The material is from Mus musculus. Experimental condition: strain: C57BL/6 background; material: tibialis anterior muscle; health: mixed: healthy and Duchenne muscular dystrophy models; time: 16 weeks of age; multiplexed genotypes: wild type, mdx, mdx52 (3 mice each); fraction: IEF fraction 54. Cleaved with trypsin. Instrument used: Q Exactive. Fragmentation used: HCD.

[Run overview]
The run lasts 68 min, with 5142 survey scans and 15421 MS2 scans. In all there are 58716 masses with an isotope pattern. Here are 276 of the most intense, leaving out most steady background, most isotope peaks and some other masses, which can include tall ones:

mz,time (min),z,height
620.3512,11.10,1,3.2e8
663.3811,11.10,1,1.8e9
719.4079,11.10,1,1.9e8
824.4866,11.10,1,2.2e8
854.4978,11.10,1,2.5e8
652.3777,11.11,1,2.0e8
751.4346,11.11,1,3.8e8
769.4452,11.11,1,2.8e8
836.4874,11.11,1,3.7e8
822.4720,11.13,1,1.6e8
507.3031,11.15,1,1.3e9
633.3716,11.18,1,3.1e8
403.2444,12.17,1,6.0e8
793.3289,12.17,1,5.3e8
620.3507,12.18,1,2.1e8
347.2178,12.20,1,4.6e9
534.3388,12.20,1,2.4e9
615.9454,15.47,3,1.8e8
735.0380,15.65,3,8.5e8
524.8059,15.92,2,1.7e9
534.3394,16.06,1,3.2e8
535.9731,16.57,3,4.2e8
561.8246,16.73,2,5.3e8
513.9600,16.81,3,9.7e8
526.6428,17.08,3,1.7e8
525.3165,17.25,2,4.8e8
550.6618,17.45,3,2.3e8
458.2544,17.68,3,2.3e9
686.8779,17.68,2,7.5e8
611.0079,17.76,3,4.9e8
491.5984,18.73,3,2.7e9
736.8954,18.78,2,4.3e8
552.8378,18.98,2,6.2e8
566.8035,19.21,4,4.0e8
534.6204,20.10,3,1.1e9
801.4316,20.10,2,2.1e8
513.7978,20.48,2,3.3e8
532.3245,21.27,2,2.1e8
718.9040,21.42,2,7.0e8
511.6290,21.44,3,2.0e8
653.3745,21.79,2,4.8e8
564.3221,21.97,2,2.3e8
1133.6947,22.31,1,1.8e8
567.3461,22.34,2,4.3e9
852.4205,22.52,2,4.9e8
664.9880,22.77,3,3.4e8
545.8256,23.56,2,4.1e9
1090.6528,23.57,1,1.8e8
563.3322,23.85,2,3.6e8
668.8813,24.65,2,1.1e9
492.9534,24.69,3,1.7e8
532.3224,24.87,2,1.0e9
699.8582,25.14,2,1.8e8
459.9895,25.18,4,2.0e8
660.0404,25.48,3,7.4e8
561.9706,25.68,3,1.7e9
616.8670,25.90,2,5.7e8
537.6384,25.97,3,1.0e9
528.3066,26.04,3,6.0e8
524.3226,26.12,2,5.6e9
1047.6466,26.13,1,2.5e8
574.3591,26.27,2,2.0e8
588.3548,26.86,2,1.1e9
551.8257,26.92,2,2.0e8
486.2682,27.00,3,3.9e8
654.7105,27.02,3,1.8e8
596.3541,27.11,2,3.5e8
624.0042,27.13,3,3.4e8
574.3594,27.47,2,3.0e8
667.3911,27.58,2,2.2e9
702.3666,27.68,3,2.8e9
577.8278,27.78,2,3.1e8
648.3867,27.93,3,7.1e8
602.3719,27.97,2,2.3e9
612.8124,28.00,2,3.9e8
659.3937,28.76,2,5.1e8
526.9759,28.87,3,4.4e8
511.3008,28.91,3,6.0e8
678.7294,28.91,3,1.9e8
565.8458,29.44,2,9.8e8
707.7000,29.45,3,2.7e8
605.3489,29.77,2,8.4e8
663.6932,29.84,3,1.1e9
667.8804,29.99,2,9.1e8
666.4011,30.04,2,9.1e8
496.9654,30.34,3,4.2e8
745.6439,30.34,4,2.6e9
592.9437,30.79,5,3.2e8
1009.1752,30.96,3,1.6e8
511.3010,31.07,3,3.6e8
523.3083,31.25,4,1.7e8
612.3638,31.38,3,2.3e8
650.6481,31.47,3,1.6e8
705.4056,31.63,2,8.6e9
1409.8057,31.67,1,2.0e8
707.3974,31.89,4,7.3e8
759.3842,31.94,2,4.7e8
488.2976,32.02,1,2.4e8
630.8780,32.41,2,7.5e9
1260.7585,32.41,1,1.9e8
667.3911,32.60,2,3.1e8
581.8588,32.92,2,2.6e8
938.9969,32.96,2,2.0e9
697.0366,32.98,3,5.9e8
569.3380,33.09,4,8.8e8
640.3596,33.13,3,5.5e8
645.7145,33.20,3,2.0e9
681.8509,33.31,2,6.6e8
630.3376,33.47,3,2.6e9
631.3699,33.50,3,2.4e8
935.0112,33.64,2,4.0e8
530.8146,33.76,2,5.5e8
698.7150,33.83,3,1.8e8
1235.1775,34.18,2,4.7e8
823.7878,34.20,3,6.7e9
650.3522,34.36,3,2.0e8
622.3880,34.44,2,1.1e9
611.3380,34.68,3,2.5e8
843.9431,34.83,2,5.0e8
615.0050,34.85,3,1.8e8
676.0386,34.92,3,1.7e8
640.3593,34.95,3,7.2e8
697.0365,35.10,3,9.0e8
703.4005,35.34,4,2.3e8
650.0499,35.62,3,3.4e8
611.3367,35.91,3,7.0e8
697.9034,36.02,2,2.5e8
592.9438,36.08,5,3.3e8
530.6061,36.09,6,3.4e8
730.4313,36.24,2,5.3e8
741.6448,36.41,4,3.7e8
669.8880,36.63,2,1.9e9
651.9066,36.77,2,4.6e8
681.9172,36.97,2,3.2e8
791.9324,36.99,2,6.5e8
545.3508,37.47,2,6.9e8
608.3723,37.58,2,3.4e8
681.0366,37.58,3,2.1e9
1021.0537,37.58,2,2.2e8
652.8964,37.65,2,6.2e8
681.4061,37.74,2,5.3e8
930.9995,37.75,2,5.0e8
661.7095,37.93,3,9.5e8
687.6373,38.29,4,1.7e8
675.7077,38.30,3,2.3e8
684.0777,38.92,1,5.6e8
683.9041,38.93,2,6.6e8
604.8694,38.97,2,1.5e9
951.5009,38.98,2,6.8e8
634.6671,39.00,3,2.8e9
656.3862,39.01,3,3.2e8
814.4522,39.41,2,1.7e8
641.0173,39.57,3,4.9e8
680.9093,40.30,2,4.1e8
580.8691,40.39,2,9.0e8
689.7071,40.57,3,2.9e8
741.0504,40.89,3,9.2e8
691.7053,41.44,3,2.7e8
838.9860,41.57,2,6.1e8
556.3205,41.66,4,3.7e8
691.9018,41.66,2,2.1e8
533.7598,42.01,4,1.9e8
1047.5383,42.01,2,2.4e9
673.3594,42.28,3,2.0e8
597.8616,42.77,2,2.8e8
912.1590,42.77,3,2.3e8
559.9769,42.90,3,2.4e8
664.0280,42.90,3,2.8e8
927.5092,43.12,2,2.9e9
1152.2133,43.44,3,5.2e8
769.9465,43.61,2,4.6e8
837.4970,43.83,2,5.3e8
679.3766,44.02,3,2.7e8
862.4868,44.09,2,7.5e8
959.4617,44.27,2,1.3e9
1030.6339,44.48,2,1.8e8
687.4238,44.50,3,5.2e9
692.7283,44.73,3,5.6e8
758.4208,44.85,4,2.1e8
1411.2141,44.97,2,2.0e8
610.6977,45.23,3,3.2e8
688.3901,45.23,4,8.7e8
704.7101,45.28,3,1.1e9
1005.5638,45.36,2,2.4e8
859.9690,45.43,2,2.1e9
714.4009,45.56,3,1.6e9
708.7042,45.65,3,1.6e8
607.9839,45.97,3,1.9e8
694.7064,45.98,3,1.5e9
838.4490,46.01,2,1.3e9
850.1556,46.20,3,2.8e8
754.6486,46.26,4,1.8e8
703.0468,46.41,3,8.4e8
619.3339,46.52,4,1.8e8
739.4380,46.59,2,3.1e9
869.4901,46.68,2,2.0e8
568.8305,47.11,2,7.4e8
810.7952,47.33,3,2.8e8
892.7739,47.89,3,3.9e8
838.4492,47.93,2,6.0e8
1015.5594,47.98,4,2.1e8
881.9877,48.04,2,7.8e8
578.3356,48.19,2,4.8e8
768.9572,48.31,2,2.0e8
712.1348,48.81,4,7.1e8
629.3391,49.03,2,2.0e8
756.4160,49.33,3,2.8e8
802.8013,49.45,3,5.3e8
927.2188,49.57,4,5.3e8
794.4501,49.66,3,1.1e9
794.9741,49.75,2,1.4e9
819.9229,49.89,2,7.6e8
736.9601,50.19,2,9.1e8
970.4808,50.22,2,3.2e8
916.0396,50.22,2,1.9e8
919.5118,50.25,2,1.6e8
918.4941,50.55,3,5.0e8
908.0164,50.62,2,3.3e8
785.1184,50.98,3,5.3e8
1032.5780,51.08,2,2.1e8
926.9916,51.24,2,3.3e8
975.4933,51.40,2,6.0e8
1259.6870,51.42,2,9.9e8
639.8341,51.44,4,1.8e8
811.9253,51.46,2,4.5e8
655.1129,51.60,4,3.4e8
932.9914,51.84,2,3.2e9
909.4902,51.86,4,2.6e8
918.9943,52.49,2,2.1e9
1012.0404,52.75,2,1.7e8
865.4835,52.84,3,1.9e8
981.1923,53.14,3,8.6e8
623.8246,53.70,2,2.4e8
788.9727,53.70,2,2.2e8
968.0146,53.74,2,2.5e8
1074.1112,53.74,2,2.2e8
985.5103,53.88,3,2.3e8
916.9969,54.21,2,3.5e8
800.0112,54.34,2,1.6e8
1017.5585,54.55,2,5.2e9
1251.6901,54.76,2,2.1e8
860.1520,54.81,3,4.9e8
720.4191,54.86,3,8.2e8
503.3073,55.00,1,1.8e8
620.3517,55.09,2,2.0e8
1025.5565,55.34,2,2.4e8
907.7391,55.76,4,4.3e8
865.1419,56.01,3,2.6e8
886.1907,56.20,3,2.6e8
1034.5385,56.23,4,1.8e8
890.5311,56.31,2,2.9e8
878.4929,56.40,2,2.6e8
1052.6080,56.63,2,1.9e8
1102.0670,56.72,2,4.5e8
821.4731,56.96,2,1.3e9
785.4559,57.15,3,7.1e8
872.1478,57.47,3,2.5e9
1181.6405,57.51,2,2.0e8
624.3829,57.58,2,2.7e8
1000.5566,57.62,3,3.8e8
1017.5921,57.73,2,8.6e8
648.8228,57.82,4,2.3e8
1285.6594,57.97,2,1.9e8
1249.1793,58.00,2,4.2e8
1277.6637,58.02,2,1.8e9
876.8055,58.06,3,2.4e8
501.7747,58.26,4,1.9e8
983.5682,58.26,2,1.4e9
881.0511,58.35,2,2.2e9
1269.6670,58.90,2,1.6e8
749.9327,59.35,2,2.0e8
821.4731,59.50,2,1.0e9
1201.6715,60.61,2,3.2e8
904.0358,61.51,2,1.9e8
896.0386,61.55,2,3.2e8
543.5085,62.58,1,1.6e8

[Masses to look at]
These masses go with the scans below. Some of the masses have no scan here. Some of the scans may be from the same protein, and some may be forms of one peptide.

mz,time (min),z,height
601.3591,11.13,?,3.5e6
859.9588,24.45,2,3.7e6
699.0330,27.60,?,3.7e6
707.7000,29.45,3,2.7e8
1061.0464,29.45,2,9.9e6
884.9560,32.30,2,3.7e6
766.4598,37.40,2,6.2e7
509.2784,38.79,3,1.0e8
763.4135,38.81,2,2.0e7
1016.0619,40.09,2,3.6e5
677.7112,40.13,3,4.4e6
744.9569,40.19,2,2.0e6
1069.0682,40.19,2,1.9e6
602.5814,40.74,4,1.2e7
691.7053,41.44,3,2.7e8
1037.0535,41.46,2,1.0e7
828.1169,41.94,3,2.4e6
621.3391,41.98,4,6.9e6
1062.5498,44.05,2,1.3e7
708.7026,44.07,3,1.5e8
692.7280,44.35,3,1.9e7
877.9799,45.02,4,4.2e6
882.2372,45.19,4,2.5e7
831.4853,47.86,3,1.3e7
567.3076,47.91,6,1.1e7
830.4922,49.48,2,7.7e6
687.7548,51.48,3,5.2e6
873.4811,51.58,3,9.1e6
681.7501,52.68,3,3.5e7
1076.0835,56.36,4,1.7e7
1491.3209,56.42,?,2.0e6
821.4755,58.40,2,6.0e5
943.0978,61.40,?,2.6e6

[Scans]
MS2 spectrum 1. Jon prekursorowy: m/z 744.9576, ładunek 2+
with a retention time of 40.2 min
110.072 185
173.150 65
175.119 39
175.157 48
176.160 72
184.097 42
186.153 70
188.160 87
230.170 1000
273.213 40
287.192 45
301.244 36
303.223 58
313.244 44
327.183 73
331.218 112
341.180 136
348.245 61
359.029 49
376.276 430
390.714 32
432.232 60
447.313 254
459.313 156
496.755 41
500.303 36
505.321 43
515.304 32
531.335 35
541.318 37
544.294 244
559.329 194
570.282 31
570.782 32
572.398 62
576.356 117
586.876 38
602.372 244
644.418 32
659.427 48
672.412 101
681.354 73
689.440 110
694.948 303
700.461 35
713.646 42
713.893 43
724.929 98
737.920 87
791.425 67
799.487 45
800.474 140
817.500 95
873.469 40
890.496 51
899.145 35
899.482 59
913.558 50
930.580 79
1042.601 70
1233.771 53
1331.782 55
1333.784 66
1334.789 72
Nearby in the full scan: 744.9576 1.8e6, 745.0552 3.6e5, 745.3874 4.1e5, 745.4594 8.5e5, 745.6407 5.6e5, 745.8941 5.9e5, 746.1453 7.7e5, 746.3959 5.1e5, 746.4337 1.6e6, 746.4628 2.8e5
Marked peaks:
mz,ion
230.170,cleaved tag
303.223,a1
331.218,b1
376.276,y1
447.313,y2
531.335,a2
541.318,b2-H2O
559.329,b2
576.356,y3
644.418,a3
672.412,b3
689.440,y4
799.487,y5-H2O
800.474,b4
817.500,y5
913.558,b5
930.580,y6
1042.601,b6
Call: (tmt)-TK(succ)IQLEAK(tmt), 0.90

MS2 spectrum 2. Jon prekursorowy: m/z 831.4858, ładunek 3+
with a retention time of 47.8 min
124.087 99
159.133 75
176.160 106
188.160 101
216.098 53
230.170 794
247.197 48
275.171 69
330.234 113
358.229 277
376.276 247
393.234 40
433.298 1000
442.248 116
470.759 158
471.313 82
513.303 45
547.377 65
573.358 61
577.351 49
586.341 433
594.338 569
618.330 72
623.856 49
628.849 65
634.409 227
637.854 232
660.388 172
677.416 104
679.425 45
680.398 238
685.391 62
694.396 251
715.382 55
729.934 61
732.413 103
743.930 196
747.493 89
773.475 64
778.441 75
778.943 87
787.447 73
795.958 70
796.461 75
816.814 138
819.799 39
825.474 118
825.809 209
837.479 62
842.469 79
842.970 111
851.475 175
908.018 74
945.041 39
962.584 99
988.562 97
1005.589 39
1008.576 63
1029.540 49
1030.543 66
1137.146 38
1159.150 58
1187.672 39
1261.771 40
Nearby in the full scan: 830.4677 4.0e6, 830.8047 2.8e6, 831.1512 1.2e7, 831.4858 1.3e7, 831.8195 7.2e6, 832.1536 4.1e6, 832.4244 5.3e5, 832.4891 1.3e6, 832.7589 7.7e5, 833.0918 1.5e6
Marked peaks:
mz,ion
230.170,cleaved tag
330.234,a1
358.229,b1
376.276,y1
433.298,y2
471.313,b2
586.341,b3
594.338,b6(2+)
628.849,b7-H2O(2+)
637.854,b7(2+)
685.391,b8-H2O(2+)
694.396,b8(2+)
715.382,b4
743.930,b9(2+)
778.441,b10-H2O(2+)
778.943,b10-H2O(2+) 13C
787.447,b10(2+)
825.474,precursor-NH3(3+)
825.809,precursor-NH3(3+) 13C
842.970,b11-H2O(2+)
945.041,y13-NH3(2+)
988.562,y7-NH3
1005.589,y7
1187.672,b6
Call: (tmt)-QLDEK(tmt)DSLVSQ(deam)LSRGK(tmt) via the M+1 peak, 0.85 / anything else, 0.15

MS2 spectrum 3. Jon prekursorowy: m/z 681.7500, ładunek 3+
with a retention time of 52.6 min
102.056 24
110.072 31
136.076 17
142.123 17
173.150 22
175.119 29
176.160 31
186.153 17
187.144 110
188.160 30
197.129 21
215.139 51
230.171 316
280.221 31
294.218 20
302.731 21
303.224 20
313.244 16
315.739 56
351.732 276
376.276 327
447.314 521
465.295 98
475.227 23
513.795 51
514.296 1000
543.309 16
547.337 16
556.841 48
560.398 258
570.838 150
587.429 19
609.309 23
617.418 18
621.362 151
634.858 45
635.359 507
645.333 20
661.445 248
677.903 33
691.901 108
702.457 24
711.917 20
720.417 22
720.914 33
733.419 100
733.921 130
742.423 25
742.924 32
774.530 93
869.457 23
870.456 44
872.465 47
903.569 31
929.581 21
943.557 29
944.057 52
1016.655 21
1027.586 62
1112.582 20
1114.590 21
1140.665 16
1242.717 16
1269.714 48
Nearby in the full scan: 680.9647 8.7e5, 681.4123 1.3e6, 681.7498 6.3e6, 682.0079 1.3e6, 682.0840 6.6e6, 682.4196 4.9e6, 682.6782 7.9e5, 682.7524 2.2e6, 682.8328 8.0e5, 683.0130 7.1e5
Marked peaks:
mz,ion
102.056,immonium E
187.144,int LT-CO
197.129,int LT-H2O
215.139,int LT
230.171,cleaved tag
294.218,b1(2+)
351.732,b2(2+)
376.276,y1
447.314,y2
514.296,b5(2+)
560.398,y3
570.838,b6(2+)
587.429,b1
635.359,b7(2+)
661.445,y4
691.901,b8(2+)
702.457,b2
733.419,b9-H2O(2+)
733.921,b9-H2O(2+) 13C
742.423,b9(2+)
742.924,b9(2+) 13C
774.530,y5
903.569,y6
1016.655,y7
1027.586,b5
1140.665,b6
1269.714,b7
Call: (tmt)-K(tmt)DID(-h2o)DLELTLAK(tmt), 0.45 / (tmt)-K(tmt)DIDD(-h2o)LELTLAK(tmt), 0.45

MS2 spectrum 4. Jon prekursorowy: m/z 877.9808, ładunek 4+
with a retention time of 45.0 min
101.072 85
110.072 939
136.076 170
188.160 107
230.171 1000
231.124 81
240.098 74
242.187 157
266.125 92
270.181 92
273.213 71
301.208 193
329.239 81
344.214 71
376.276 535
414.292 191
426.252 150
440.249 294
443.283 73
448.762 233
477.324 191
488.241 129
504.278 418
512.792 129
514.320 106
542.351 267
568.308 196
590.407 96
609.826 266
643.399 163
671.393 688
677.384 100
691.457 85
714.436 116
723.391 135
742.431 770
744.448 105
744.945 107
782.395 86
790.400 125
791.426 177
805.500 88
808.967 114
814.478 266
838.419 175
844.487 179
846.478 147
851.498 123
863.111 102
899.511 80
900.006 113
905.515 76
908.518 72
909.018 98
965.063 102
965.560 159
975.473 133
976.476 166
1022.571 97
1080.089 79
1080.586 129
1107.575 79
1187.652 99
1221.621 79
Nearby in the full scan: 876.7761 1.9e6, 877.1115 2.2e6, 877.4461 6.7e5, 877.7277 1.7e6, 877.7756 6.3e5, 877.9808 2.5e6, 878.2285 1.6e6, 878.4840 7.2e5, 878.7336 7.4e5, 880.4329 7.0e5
Marked peaks: none made
Call: none found

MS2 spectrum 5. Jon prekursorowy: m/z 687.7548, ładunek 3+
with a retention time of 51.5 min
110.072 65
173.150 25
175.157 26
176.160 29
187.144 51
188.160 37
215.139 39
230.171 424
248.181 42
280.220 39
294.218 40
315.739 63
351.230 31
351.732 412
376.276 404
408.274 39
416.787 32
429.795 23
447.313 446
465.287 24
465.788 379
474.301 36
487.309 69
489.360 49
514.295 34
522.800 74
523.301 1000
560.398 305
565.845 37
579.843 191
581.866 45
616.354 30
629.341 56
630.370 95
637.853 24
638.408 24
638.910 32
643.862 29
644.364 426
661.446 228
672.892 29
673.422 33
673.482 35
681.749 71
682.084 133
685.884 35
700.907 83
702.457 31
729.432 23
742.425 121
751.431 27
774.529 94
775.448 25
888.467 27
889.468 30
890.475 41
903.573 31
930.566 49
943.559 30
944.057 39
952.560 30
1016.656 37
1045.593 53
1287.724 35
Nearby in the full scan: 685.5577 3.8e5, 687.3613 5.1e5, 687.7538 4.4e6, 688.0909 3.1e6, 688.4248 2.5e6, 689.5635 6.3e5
Marked peaks:
mz,ion
187.144,int LT-CO
215.139,int LT
230.171,cleaved tag
294.218,b1(2+)
351.732,b2(2+)
376.276,y1
408.274,b3(2+)
447.313,y2
465.788,b4(2+)
514.295,b5-H2O(2+)
523.301,b5(2+)
560.398,y3
579.843,b6(2+)
644.364,b7(2+)
661.446,y4
681.749,precursor-H2O(3+)
682.084,precursor-NH3(3+)
700.907,b8(2+)
702.457,b2
742.425,b9-H2O(2+)
751.431,b9(2+)
774.529,y5
903.573,y6
930.566,b4
1016.656,y7
1045.593,b5
1287.724,b7
Call: (tmt)-K(tmt)DIDDLELTLAK(tmt), 0.99

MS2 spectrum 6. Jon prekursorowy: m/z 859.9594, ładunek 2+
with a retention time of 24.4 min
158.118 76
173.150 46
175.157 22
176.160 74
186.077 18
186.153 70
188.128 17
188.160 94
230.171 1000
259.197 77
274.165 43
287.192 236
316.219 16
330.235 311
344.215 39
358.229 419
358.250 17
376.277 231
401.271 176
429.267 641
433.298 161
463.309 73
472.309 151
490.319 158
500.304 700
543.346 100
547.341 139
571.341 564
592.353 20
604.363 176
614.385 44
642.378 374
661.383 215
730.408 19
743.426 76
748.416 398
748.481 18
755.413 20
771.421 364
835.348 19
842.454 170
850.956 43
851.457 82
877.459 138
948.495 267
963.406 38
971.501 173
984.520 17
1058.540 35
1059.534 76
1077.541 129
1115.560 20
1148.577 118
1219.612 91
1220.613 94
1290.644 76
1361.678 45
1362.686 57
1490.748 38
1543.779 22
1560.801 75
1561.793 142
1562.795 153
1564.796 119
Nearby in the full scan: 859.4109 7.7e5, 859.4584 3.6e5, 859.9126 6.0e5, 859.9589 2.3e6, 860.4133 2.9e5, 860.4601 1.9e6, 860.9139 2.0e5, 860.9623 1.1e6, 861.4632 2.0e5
Marked peaks:
mz,ion
230.171,cleaved tag
259.197,a1
287.192,b1
330.235,a2
358.229,b2
376.277,y1
401.271,a3
429.267,b3
433.298,y2
472.309,y3-H2O
490.319,y3
500.304,b4
543.346,a5
547.341,y4
571.341,b5
604.363,y5
614.385,a6
642.378,b6
661.383,y6
730.408,y7-H2O
743.426,a7
748.416,y7
771.421,b7
842.454,b8
850.956,precursor-H2O(2+)
851.457,precursor-H2O(2+) 13C
877.459,y8
948.495,y9
971.501,b9
1058.540,b10
1059.534,y10-H2O
1077.541,y10
1115.560,b11
1148.577,y11
1219.612,y12
1220.613,y12 13C
1290.644,y13
1361.678,y14
1362.686,y14 13C
Call: (tmt)-GAAAAAEAESGGGGGK(tmt), 0.99

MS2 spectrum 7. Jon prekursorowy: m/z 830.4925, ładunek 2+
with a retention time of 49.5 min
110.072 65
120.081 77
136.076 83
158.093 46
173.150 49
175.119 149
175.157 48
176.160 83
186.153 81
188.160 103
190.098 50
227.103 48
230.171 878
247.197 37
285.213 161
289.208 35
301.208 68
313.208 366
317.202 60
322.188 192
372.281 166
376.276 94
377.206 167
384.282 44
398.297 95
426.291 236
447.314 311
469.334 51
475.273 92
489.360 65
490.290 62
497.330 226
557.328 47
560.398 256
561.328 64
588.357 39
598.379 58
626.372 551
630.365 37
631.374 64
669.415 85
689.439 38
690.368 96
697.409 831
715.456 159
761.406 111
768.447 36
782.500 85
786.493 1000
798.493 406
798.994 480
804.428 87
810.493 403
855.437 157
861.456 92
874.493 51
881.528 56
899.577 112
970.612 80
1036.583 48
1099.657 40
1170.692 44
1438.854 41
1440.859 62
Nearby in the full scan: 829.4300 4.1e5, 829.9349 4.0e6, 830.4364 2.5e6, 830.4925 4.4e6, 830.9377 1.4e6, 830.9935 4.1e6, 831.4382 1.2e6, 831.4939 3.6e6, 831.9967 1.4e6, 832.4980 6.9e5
Marked peaks:
mz,ion
230.171,cleaved tag
377.206,b1
426.291,b2-CH4SO
447.314,y2
490.290,b2
497.330,b3-CH4SO
560.398,y3
561.328,b3
626.372,b4-CH4SO
689.439,y4
690.368,b4
697.409,b5-CH4SO
761.406,b5
786.493,y5
798.493,precursor-CH4SO(2+)
798.994,precursor-CH4SO(2+) 13C
810.493,b6-CH4SO
874.493,b6
899.577,y6
970.612,y7
1036.583,b8-CH4SO
1099.657,y8
1170.692,y9
Call: (tmt)-M(ox)IAEAIPELK(tmt)A, 0.99

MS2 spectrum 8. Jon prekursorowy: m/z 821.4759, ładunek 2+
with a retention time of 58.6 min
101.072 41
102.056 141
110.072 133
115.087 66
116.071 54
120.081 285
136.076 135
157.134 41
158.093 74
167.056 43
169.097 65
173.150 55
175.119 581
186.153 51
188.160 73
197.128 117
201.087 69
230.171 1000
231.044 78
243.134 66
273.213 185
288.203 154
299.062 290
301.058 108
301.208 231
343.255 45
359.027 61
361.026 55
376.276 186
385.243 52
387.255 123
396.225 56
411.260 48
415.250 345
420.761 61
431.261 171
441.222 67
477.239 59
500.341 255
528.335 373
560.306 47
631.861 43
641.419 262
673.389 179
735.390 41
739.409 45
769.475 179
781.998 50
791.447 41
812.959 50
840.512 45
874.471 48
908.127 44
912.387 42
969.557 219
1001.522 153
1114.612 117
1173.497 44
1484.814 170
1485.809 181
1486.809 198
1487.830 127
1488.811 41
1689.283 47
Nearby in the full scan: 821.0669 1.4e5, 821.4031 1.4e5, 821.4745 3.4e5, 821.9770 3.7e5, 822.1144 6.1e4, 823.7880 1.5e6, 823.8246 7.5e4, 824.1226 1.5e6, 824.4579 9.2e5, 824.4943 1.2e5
Marked peaks:
mz,ion
101.072,immonium Q
102.056,immonium E
158.093,y1-NH3
175.119,y1
201.087,int AE
230.171,cleaved tag
243.134,int EI
273.213,a1
288.203,y2
301.208,b1
387.255,a2
415.250,b2
431.261,y3
500.341,a3
528.335,b3
560.306,y4
641.419,b4
673.389,y5
769.475,b5
812.959,precursor-NH3(2+)
840.512,b6
969.557,b7
1001.522,y8
1114.612,y9
Call: (tmt)-ANLLQAEIEE(me)LR, 0.85 / anything else, 0.15

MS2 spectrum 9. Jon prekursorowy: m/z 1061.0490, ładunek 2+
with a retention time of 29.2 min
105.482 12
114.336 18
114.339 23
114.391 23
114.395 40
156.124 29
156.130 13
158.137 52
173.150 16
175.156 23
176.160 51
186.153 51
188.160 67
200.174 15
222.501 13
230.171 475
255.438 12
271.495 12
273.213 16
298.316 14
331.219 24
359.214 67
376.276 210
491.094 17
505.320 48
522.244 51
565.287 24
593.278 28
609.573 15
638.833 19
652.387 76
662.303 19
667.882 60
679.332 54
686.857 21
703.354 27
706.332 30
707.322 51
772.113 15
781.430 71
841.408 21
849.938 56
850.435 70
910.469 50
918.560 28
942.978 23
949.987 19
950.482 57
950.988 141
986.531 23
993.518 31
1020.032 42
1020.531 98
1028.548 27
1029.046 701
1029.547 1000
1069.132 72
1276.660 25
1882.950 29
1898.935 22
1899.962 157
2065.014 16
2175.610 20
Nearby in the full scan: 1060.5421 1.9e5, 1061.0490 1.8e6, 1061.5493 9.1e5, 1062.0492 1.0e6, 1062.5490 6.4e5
Marked peaks:
mz,ion
230.171,cleaved tag
331.219,a1
359.214,b1
376.276,y1
505.320,y2
522.244,b2
565.287,a3
593.278,b3
652.387,y3
679.332,a4
707.322,b4
781.430,y4
910.469,y5
1029.046,precursor-CH4SO(2+)
1029.547,precursor-CH4SO(2+) 13C
1276.660,b7-CH4SO
Call: (tmt)-EM(diox)ANM(ox)K(tmt)EEFEK(tmt), 0.90

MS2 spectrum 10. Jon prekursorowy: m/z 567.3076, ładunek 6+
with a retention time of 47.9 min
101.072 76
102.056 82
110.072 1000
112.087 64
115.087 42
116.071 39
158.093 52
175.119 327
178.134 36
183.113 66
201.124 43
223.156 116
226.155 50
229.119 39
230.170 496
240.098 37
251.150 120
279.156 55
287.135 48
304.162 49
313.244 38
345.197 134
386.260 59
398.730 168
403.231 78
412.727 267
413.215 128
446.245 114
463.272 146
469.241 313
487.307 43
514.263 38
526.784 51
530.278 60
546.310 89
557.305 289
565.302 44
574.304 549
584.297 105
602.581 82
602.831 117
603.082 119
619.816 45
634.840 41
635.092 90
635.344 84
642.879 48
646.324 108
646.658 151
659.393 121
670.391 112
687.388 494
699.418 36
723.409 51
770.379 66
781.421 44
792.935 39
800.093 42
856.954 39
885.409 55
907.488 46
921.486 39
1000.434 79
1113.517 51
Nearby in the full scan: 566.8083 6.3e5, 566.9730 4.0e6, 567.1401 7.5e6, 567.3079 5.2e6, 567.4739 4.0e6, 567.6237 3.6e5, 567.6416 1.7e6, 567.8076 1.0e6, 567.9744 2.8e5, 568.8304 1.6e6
Marked peaks:
mz,ion
101.072,immonium Q
102.056,immonium E
110.072,immonium H
112.087,immonium R-NH3
158.093,y1-NH3
175.119,y1
201.124,int LD-CO
223.156,int LH-CO
229.119,int LD
230.170,cleaved tag
251.150,int LH
287.135,y2-NH3
304.162,y2
345.197,b1
403.231,y3
412.727,b5(2+)
446.245,b2
487.307,int K(tmt)E
526.784,b7(2+)
546.310,a3
557.305,y5-CH4SO
574.304,b3
584.297,b8(2+)
619.816,b9(2+)
646.324,b15(3+)
646.658,b15(3+) 13C
659.393,a4
670.391,y6-CH4SO
687.388,b4
Call: (tmt)-DTQLHLDDALRGQEDLK(tmt)EQLAM(ox)VER via the M+1 peak, 0.90

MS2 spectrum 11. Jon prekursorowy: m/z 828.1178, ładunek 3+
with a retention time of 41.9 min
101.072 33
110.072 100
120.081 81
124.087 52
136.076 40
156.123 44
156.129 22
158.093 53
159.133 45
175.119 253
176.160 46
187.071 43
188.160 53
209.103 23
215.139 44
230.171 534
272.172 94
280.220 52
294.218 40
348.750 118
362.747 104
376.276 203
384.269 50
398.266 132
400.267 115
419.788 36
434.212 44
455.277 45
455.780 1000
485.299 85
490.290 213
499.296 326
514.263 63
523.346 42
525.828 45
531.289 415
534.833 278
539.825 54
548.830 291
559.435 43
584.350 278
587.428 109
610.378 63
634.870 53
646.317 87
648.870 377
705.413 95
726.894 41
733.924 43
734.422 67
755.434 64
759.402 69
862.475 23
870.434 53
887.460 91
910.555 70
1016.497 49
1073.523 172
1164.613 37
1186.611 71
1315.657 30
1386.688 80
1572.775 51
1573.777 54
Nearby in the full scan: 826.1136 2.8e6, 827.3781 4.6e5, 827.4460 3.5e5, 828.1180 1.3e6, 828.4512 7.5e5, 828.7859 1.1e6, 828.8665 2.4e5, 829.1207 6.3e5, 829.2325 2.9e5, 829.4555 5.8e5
Marked peaks:
mz,ion
101.072,immonium Q
110.072,immonium H
158.093,y1-NH3
175.119,y1
187.071,int AD
209.103,int HA
230.171,cleaved tag
294.218,b1(2+)
362.747,b2(2+)
398.266,b3(2+)
455.780,b4(2+)
490.290,b5-H2O(2+)
499.296,b5(2+)
514.263,y4-NH3
531.289,y4
539.825,b6-H2O(2+)
548.830,b6(2+)
559.435,a1
584.350,b7(2+)
587.428,b1
646.317,y5
648.870,b8(2+)
705.413,b9(2+)
733.924,b10(2+)
734.422,b10(2+) 13C
759.402,y6
862.475,b12(2+)
870.434,y7-NH3
887.460,y7
910.555,b4
1016.497,y8
1073.523,y9
1186.611,y10
1315.657,y11
1386.688,y12
Call: (tmt)-K(tmt)HADSVAELGEQIDNLQ(deam)R, 0.80 / (tmt)-K(tmt)HADSVAELGEQIDN(deam)LQR, 0.20

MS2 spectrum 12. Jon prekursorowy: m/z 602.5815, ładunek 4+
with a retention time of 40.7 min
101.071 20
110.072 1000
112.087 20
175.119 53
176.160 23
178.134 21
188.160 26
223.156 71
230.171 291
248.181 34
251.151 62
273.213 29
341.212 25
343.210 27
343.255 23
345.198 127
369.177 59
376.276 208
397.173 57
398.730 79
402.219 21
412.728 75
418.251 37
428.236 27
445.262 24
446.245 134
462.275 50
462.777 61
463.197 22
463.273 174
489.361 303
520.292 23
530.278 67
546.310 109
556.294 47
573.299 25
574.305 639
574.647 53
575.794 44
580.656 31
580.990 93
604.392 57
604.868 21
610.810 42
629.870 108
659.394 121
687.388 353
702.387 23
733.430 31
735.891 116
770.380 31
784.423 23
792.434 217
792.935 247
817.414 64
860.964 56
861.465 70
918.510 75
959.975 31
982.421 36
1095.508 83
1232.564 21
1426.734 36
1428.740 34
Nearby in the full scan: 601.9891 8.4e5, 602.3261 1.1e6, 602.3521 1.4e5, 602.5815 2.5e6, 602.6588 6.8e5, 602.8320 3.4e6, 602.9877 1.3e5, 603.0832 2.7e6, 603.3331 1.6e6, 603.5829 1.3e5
Marked peaks:
mz,ion
101.071,immonium Q
110.072,immonium H
112.087,immonium R-NH3
223.156,int LH-CO
230.171,cleaved tag
251.151,int LH
345.198,b1
376.276,y1
397.173,int LDD(-h2o)A
412.728,b5(2+)
418.251,a2
428.236,b2-H2O
446.245,b2
463.197,int HLDD(-h2o)
489.361,y2
546.310,a3
556.294,b3-H2O
574.305,b3
604.392,y3
610.810,b9(2+)
629.870,y9(2+)
659.394,a4
687.388,b4
733.430,y4
735.891,y11(2+)
792.434,y12(2+)
792.935,y12(2+) 13C
860.964,y13(2+)
861.465,y13(2+) 13C
918.510,y6
959.975,b15(2+)
Call: (tmt)-DTQLHLDD(-h2o)ALRGQEDLK(tmt), 0.45 / (tmt)-DTQLHLD(-h2o)DALRGQEDLK(tmt), 0.45

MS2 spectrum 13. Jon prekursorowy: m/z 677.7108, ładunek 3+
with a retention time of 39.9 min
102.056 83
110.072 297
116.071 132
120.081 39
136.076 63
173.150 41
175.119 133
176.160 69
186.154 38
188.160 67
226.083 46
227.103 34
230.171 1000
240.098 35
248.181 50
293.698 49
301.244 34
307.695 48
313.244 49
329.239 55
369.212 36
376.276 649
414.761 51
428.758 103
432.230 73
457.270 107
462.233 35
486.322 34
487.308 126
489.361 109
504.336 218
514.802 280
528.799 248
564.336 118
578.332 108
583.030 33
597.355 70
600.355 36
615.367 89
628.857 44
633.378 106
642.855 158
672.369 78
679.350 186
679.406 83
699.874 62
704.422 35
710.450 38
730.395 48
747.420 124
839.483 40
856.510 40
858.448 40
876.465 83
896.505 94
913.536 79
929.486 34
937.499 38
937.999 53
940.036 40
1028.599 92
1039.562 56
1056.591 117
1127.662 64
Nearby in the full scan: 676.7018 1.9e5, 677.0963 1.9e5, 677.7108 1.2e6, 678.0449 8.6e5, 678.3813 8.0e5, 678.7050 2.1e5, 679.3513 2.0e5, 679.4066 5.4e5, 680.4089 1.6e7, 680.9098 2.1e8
Marked peaks:
mz,ion
102.056,immonium E
230.171,cleaved tag
301.244,a1
307.695,b3(2+)
329.239,b1
376.276,y1
428.758,b5(2+)
457.270,b6(2+)
486.322,y2-H2O
487.308,y2-NH3
504.336,y2
528.799,b7(2+)
578.332,b8(2+)
597.355,b3-NH3
615.367,y3-H2O
633.378,y3
642.855,b9(2+)
699.874,b10(2+)
730.395,y4-NH3
747.420,y4
839.483,b5-NH3
856.510,b5
858.448,y5-H2O
876.465,y5
896.505,b6-NH3
913.536,b6
1028.599,a7
1039.562,b7-NH3
1056.591,b7
Call: (tmt)-VRELEGE(me)VENEQK(tmt), 0.90

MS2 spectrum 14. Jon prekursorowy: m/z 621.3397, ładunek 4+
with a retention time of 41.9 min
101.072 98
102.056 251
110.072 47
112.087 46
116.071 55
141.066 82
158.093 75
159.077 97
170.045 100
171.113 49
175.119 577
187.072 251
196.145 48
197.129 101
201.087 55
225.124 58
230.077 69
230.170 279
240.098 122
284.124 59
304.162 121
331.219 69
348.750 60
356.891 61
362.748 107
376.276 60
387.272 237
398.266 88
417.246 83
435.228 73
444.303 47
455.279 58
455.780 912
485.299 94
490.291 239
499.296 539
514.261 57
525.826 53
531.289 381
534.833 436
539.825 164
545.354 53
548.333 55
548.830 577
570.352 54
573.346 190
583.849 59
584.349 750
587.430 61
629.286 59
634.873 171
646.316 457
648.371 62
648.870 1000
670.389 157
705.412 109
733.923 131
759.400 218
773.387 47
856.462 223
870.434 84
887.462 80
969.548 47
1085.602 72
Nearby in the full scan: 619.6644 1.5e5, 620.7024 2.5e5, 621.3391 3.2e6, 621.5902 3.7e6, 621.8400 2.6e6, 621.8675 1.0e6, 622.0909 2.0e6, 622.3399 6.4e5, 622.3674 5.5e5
Marked peaks:
mz,ion
101.072,immonium Q
102.056,immonium E
110.072,immonium H
112.087,immonium R-NH3
158.093,y1-NH3
159.077,int AD-CO
171.113,int VA
175.119,y1
187.072,int AD
201.087,int AE
230.077,int DN
230.170,cleaved tag
304.162,y2
362.748,b2(2+)
398.266,b3(2+)
417.246,y3
435.228,y7-H2O(2+)
455.780,b4(2+)
490.291,b5-H2O(2+)
499.296,b5(2+)
514.261,y4-NH3
531.289,y4
539.825,b6-H2O(2+)
548.830,b6(2+)
584.349,b7(2+)
587.430,b1
629.286,y5-NH3
646.316,y5
648.870,b8(2+)
705.412,b9(2+)
733.923,b10(2+)
759.400,y6
870.434,y7-NH3
887.462,y7
Call: (tmt)-K(tmt)HADSVAELGEQIDNLQ(deam)R, 0.99

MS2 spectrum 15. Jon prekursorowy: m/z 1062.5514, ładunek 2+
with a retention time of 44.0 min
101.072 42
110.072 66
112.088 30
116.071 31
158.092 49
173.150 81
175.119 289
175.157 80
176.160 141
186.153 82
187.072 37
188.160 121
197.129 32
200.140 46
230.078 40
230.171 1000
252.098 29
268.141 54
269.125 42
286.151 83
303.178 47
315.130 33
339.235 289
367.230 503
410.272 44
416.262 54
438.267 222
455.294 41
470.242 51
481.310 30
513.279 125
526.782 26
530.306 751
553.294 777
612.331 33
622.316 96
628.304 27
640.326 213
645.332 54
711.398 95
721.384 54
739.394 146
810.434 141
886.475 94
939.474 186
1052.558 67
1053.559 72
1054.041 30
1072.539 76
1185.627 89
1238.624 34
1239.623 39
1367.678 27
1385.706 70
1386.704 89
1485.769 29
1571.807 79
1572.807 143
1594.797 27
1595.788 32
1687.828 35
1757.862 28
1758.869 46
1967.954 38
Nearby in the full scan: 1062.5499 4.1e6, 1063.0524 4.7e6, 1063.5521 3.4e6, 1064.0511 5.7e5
Marked peaks:
mz,ion
101.072,immonium Q
110.072,immonium H
112.088,immonium R-NH3
158.092,y1-NH3
175.119,y1
187.072,int AD
230.078,int DN
230.171,cleaved tag
286.151,y2-NH3
303.178,y2
315.130,int GEQ
339.235,a1
367.230,b1
410.272,a2
416.262,y3
438.267,b2
513.279,y4-NH3
526.782,b8(2+)
530.306,y4
553.294,b3
612.331,a4
622.316,b4-H2O
628.304,y5-NH3
640.326,b4
645.332,y5
711.398,a5
721.384,b5-H2O
739.394,b5
810.434,b6
886.475,y7
939.474,b7
1052.558,b8
1053.559,b8 13C
1054.041,precursor-NH3(2+)
1072.539,y9
1185.627,y10
1238.624,b10
1239.623,b10 13C
1385.706,y12
1386.704,y12 13C
1571.807,y14
1572.807,y14 13C
1594.797,b13
1595.788,b13 13C
1757.862,y16
1758.869,y16 13C
Call: (tmt)-HADSVAELGEQIDNLQR, 0.99

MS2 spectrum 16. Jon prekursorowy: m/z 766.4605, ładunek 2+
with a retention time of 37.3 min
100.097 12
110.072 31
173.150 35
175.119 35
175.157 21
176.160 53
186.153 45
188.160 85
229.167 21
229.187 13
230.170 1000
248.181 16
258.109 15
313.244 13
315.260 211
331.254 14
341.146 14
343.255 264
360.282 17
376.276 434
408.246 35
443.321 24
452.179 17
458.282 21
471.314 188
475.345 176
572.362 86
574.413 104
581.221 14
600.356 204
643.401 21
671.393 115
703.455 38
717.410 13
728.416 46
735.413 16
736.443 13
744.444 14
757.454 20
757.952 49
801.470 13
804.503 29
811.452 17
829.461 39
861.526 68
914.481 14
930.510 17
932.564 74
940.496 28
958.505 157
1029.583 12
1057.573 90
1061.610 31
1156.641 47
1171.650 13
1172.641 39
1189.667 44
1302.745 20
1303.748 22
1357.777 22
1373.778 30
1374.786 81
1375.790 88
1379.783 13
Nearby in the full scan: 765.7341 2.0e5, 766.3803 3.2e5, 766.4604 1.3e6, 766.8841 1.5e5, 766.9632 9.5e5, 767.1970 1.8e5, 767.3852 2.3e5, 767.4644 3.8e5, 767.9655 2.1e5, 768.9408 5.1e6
Marked peaks:
mz,ion
230.170,cleaved tag
258.109,int QE
315.260,a1
343.255,b1
376.276,y1
443.321,a2
471.314,b2
475.345,y2
572.362,a3
574.413,y3
600.356,b3
643.401,a4
671.393,b4
703.455,y4
728.416,b5
757.454,precursor-H2O(2+)
757.952,precursor-NH3(2+)
801.470,a6
804.503,y5
811.452,b6-H2O
829.461,b6
861.526,y6
930.510,a7
932.564,y7
940.496,b7-H2O
958.505,b7
1029.583,a8
1057.573,b8
1061.610,y8
1156.641,b9
1171.650,y9-H2O
1172.641,y9-NH3
1189.667,y9
Call: (tmt)-IQEAGTEVVK(tmt), 0.99

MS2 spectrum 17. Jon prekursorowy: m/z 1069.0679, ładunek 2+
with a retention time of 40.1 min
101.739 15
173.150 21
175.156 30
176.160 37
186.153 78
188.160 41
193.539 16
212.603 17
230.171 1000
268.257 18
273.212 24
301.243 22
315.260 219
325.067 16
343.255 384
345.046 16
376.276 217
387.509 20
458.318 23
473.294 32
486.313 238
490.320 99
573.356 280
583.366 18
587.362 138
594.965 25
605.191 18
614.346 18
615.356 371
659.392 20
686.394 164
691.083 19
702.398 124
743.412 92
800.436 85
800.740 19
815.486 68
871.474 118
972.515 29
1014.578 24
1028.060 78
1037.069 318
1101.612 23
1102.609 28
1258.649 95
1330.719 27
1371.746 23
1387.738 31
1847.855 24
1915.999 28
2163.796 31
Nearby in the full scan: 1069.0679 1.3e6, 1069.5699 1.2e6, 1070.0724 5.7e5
Marked peaks:
mz,ion
230.171,cleaved tag
315.260,a1
343.255,b1
376.276,y1
458.318,a2
473.294,y2-NH3
486.313,b2
490.320,y2
573.356,y3-CH4SO
587.362,a3
615.356,b3
686.394,b4
702.398,y4-CH4SO
743.412,b5
800.436,b6
815.486,y5-CH4SO
871.474,b7
972.515,b8
1014.578,y7-CH4SO
1037.069,precursor-CH4SO(2+)
1101.612,y8-CH4SO
1102.609,y8-CH4SO 13C
1258.649,b11
1330.719,y11-CH4SO
1371.746,b12
1387.738,y12-CH4SO
Call: (tmt)-LE(me)EAGGATSAQIEM(ox)NK(tmt), 0.90

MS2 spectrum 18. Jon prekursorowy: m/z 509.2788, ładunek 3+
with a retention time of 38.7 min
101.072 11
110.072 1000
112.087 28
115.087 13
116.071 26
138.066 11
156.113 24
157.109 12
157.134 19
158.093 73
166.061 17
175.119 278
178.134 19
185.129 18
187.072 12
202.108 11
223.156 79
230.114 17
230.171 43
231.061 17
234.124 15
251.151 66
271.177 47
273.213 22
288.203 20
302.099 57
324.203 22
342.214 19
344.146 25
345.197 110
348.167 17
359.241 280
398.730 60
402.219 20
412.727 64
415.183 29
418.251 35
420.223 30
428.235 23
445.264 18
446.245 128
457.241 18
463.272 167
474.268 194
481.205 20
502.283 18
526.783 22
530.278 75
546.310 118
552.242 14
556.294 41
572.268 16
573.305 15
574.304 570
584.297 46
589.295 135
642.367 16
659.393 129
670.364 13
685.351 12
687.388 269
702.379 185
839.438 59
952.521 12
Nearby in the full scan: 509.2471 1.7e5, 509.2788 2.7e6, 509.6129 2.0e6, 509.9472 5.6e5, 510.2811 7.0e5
Marked peaks:
mz,ion
101.072,immonium Q
110.072,immonium H
112.087,immonium R-NH3
157.109,y1-H2O
157.134,int AL-CO
158.093,y1-NH3
175.119,y1
185.129,int AL
187.072,int DA
223.156,int LH-CO
230.114,int TQ
230.171,cleaved tag
231.061,int DD
251.151,int LH
271.177,y2-NH3
288.203,y2
302.099,int DDA
342.214,y3-NH3
344.146,int LDD
345.197,b1
359.241,y3
412.727,b5(2+)
415.183,int LDDA
418.251,a2
420.223,y7(2+)
428.235,b2-H2O
446.245,b2
457.241,y4-NH3
474.268,y4
481.205,int HLDD
526.783,b7(2+)
546.310,a3
556.294,b3-H2O
572.268,y5-NH3
574.304,b3
584.297,b8(2+)
589.295,y5
659.393,a4
670.364,b4-NH3
685.351,y6-NH3
687.388,b4
702.379,y6
839.438,y7
952.521,y8
Call: (tmt)-DTQLHLDDALR, 0.99

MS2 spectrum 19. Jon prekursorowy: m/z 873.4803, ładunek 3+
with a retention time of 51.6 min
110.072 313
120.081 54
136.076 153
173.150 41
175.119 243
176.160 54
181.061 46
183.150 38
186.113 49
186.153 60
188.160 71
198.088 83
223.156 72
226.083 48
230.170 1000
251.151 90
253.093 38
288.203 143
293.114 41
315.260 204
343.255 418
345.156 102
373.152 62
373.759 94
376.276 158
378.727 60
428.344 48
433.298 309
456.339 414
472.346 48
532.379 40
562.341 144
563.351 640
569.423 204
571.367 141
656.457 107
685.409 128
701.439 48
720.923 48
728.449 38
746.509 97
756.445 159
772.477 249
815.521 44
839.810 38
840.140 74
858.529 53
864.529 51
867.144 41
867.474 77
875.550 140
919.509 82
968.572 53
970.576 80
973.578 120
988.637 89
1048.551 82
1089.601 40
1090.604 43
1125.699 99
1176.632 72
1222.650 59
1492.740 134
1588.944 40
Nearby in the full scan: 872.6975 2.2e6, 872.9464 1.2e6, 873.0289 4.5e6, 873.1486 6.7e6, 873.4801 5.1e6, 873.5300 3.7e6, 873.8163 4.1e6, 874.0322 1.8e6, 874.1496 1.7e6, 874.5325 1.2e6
Marked peaks:
mz,ion
110.072,immonium H
136.076,immonium Y
175.119,y1
223.156,int HL-CO
230.170,cleaved tag
251.151,int HL
253.093,int DH
293.114,int YE
315.260,a1
343.255,b1
373.759,y4(2+)
378.727,b4(2+)
532.379,y2
563.351,y7(2+)
571.367,b2
685.409,b3
701.439,int ETLK(tmt)
720.923,y10(2+)
728.449,a4
746.509,y4
756.445,b4
858.529,y5-NH3
867.144,precursor-H2O(3+)
867.474,precursor-NH3(3+)
875.550,y5
919.509,b5
988.637,y6
1048.551,b6
1125.699,y7
1492.740,b10
Call: (tmt)-IK(succ)NAYEESLDHLETLK(tmt)R via the M+1 peak, 0.90

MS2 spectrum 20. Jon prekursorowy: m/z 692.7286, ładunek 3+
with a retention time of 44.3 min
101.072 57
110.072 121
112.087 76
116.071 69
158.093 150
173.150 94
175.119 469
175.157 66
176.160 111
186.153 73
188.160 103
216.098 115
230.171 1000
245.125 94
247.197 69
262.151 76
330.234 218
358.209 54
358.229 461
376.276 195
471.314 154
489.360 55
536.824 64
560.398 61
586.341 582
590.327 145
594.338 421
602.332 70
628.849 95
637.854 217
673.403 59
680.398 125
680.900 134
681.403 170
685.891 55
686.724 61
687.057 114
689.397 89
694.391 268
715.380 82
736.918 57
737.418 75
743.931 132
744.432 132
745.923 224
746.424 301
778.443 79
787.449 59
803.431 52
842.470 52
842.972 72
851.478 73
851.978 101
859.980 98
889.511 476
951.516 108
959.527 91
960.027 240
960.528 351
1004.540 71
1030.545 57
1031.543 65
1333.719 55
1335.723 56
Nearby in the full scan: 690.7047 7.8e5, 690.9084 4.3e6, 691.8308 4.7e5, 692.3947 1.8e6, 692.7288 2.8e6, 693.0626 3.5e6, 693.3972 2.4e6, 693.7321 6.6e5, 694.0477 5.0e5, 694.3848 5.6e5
Marked peaks:
mz,ion
101.072,immonium Q
112.087,immonium R-NH3
158.093,y1-NH3
175.119,y1
216.098,int SQ
230.171,cleaved tag
245.125,y2-NH3
262.151,y2
330.234,a1
358.209,y3-NH3
358.229,b1
471.314,b2
536.824,b5(2+)
586.341,b3
590.327,y5
594.338,b6(2+)
602.332,int DEK(tmt)
628.849,b7-H2O(2+)
637.854,b7(2+)
681.403,y10(2+)
686.724,precursor-H2O(3+)
687.057,precursor-NH3(3+)
689.397,y6
694.391,b8(2+)
715.380,b4
736.918,y11-H2O(2+)
737.418,y11-H2O(2+) 13C
743.931,b9(2+)
744.432,b9(2+) 13C
745.923,y11(2+)
746.424,y11(2+) 13C
778.443,b10-H2O(2+)
787.449,b10(2+)
803.431,y12(2+)
842.470,b11-H2O(2+)
842.972,b11-H2O(2+) 13C
851.478,b11(2+)
851.978,b11(2+) 13C
859.980,y13(2+)
889.511,y8
1004.540,y9
Call: (tmt)-QLDEK(tmt)DSLVSQLSR, 0.99

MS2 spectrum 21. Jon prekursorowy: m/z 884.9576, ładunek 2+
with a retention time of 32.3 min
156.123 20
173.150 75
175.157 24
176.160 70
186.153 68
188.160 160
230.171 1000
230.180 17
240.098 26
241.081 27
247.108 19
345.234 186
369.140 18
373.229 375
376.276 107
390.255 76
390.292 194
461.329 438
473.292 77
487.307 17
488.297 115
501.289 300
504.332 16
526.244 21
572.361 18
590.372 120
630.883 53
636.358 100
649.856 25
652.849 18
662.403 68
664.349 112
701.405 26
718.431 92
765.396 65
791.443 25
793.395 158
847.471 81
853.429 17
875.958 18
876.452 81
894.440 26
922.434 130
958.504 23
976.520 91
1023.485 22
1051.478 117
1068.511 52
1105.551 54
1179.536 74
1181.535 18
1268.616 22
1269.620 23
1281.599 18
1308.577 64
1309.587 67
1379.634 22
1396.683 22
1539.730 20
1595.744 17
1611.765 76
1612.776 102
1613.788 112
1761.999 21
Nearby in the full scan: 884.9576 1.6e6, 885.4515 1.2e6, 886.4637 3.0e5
Marked peaks: none made
Call: unidentified

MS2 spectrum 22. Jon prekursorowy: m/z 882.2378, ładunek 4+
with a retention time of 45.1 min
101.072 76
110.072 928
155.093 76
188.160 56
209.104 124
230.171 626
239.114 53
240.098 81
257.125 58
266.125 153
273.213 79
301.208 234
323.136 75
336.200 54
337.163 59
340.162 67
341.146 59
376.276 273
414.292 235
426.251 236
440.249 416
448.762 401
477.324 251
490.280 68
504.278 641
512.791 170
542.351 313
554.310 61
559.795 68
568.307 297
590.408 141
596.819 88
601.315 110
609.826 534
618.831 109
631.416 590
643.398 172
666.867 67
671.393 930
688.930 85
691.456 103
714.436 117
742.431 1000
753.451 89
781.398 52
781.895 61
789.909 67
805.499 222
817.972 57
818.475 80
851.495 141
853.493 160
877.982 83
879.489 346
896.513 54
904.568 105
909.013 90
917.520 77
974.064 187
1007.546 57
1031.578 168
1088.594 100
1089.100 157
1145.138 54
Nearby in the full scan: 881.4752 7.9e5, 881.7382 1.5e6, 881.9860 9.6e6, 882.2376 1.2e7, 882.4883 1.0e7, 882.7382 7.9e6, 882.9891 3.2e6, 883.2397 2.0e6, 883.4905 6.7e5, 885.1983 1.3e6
Marked peaks:
mz,ion
101.072,immonium Q
110.072,immonium H
209.104,int AH
230.171,cleaved tag
257.125,int QQ
266.125,int HQ
273.213,a1
301.208,b1
337.163,int AHQ
376.276,y1
414.292,b2
440.249,b6(2+)
477.324,y2
504.278,b7(2+)
542.351,b3
559.795,b8-NH3(2+)
568.307,b8(2+)
590.408,y3
609.826,b9-H2O(2+)
618.831,b9(2+)
631.416,y7(2+)
643.398,a4
671.393,b4
688.930,y8(2+)
691.456,y4
714.436,a5
742.431,b5
753.451,y9(2+)
781.398,b12-H2O(2+)
781.895,b12-H2O(2+) 13C
805.499,y5
817.972,y10(2+)
818.475,y10(2+) 13C
851.495,a6
853.493,y11(2+)
877.982,precursor-NH3(4+)
879.489,b6
904.568,y6
909.013,y12-NH3(2+)
917.520,y12(2+)
974.064,y13(2+)
1007.546,b7
1031.578,y14(2+)
1089.100,y15(2+)
Call: (tmt)-ALQEAHQQTLDDLQAEEDK(tmt)VNTLTK(tmt), 0.90

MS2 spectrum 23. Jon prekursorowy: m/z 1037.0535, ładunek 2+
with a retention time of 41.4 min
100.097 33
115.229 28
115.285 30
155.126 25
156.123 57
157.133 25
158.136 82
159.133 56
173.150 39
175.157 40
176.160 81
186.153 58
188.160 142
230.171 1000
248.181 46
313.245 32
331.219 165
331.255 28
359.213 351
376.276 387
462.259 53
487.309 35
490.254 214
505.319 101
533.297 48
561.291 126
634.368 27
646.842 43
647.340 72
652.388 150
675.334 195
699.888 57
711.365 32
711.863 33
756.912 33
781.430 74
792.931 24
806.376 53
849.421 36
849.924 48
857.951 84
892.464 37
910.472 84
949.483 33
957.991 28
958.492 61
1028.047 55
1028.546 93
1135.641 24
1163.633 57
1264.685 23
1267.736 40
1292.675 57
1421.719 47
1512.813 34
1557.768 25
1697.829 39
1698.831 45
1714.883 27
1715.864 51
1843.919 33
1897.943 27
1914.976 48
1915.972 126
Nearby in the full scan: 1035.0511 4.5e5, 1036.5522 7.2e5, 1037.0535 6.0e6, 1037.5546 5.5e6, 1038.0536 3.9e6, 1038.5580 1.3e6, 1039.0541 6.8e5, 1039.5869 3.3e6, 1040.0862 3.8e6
Against scan 9, the neutral mass is about 47.99 Da lighter. Shared peaks include that scan's b1, y1, y2, y3, y4 and y5.
Marked peaks:
mz,ion
230.171,cleaved tag
331.219,a1
359.213,b1
376.276,y1
462.259,a2
487.309,y2-H2O
490.254,b2
505.319,y2
533.297,a3
561.291,b3
634.368,y6(2+)
646.842,b7(2+)
647.340,a4
652.388,y3
675.334,b4
699.888,y7(2+)
711.365,b8(2+)
711.863,b8(2+) 13C
756.912,y8(2+)
781.430,y4
806.376,b5
849.421,b10(2+)
849.924,b10(2+) 13C
857.951,y10(2+)
892.464,y5-H2O
910.472,y5
1028.047,precursor-H2O(2+)
1028.546,precursor-NH3(2+)
1135.641,a6
1163.633,b6
1264.685,a7
1267.736,y6
1292.675,b7
1421.719,b8
1512.813,y8
1697.829,b10
1698.831,b10 13C
1714.883,y10
Call: (tmt)-EMANMK(tmt)EEFEK(tmt), 0.99

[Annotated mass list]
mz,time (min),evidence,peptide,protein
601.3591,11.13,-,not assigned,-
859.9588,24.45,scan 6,(tmt)-GAAAAAEAESGGGGGK(tmt),Myh1
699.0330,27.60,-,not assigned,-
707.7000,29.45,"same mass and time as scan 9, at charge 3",(tmt)-EM(diox)ANM(ox)K(tmt)EEFEK(tmt),Myh1
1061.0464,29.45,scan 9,(tmt)-EM(diox)ANM(ox)K(tmt)EEFEK(tmt),Myh1
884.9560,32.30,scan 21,not assigned,-
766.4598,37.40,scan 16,(tmt)-IQEAGTEVVK(tmt),Mdh2
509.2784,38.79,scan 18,(tmt)-DTQLHLDDALR,Myh1 (or a close relative)
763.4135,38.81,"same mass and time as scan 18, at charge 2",(tmt)-DTQLHLDDALR,Myh1 (or a close relative)
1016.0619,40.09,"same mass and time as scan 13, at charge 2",(tmt)-VRELEGE(me)VENEQK(tmt),Myh1 (or a close relative)
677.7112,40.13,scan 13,(tmt)-VRELEGE(me)VENEQK(tmt),Myh1 (or a close relative)
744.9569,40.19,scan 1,(tmt)-TK(succ)IQLEAK(tmt),Myh1 (or a close relative)
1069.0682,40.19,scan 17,(tmt)-LE(me)EAGGATSAQIEM(ox)NK(tmt),Myh1 (or a close relative)
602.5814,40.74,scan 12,(tmt)-DTQLHLDD(-h2o)ALRGQEDLK(tmt) (site uncertain),Myh1 (or a close relative)
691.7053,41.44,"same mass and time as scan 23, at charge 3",(tmt)-EMANMK(tmt)EEFEK(tmt),Myh1
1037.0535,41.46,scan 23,(tmt)-EMANMK(tmt)EEFEK(tmt),Myh1
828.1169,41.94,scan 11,(tmt)-K(tmt)HADSVAELGEQIDNLQ(deam)R (site uncertain),Myh1 (or a close relative)
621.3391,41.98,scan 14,(tmt)-K(tmt)HADSVAELGEQIDNLQ(deam)R,Myh1 (or a close relative)
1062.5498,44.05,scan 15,(tmt)-HADSVAELGEQIDNLQR,Myh1 (or a close relative)
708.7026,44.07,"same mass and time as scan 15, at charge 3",(tmt)-HADSVAELGEQIDNLQR,Myh1 (or a close relative)
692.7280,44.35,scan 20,(tmt)-QLDEK(tmt)DSLVSQLSR,Myh1
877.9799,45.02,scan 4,not assigned,-
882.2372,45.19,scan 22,(tmt)-ALQEAHQQTLDDLQAEEDK(tmt)VNTLTK(tmt),Myh1 (or a close relative)
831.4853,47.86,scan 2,(tmt)-QLDEK(tmt)DSLVSQ(deam)LSRGK(tmt) via the M+1 peak,Myh1
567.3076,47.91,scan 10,(tmt)-DTQLHLDDALRGQEDLK(tmt)EQLAM(ox)VER via the M+1 peak,Myh1 (or a close relative)
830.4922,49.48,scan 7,(tmt)-M(ox)IAEAIPELK(tmt)A,Mdh2
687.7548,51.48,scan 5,(tmt)-K(tmt)DIDDLELTLAK(tmt),Myh1 (or a close relative)
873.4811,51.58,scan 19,(tmt)-IK(succ)NAYEESLDHLETLK(tmt)R via the M+1 peak,Myh1
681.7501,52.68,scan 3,(tmt)-K(tmt)DID(-h2o)DLELTLAK(tmt) (site uncertain),Myh1 (or a close relative)
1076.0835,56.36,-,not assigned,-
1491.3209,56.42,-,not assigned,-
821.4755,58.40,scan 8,(tmt)-ANLLQAEIEE(me)LR,Myh1 (or a close relative)
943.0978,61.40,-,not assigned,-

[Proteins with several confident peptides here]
- Scans 1, 2, 3, 5, 6, 8, 9, 10, 11, 12, 13, 14, 15, 17, 18, 19, 20, 22 and 23: 16 peptides of Myosin-1 (Myh1, Q5SX40). These scans cover residues 626-641, 855-865, 918-925, 959-970, 1005-1029, 1157-1172, 1202-1219, 1297-1312, 1491-1507, 1659-1683, 1685-1696 and 1826-1838 of its 1942 residues. 11 of the peptides could also come from a close relative.
- Scans 7 and 16: 2 peptides of Malate dehydrogenase, mitochondrial (Mdh2, P08249). These scans cover residues 230-239 and 315-325 of its 338 residues.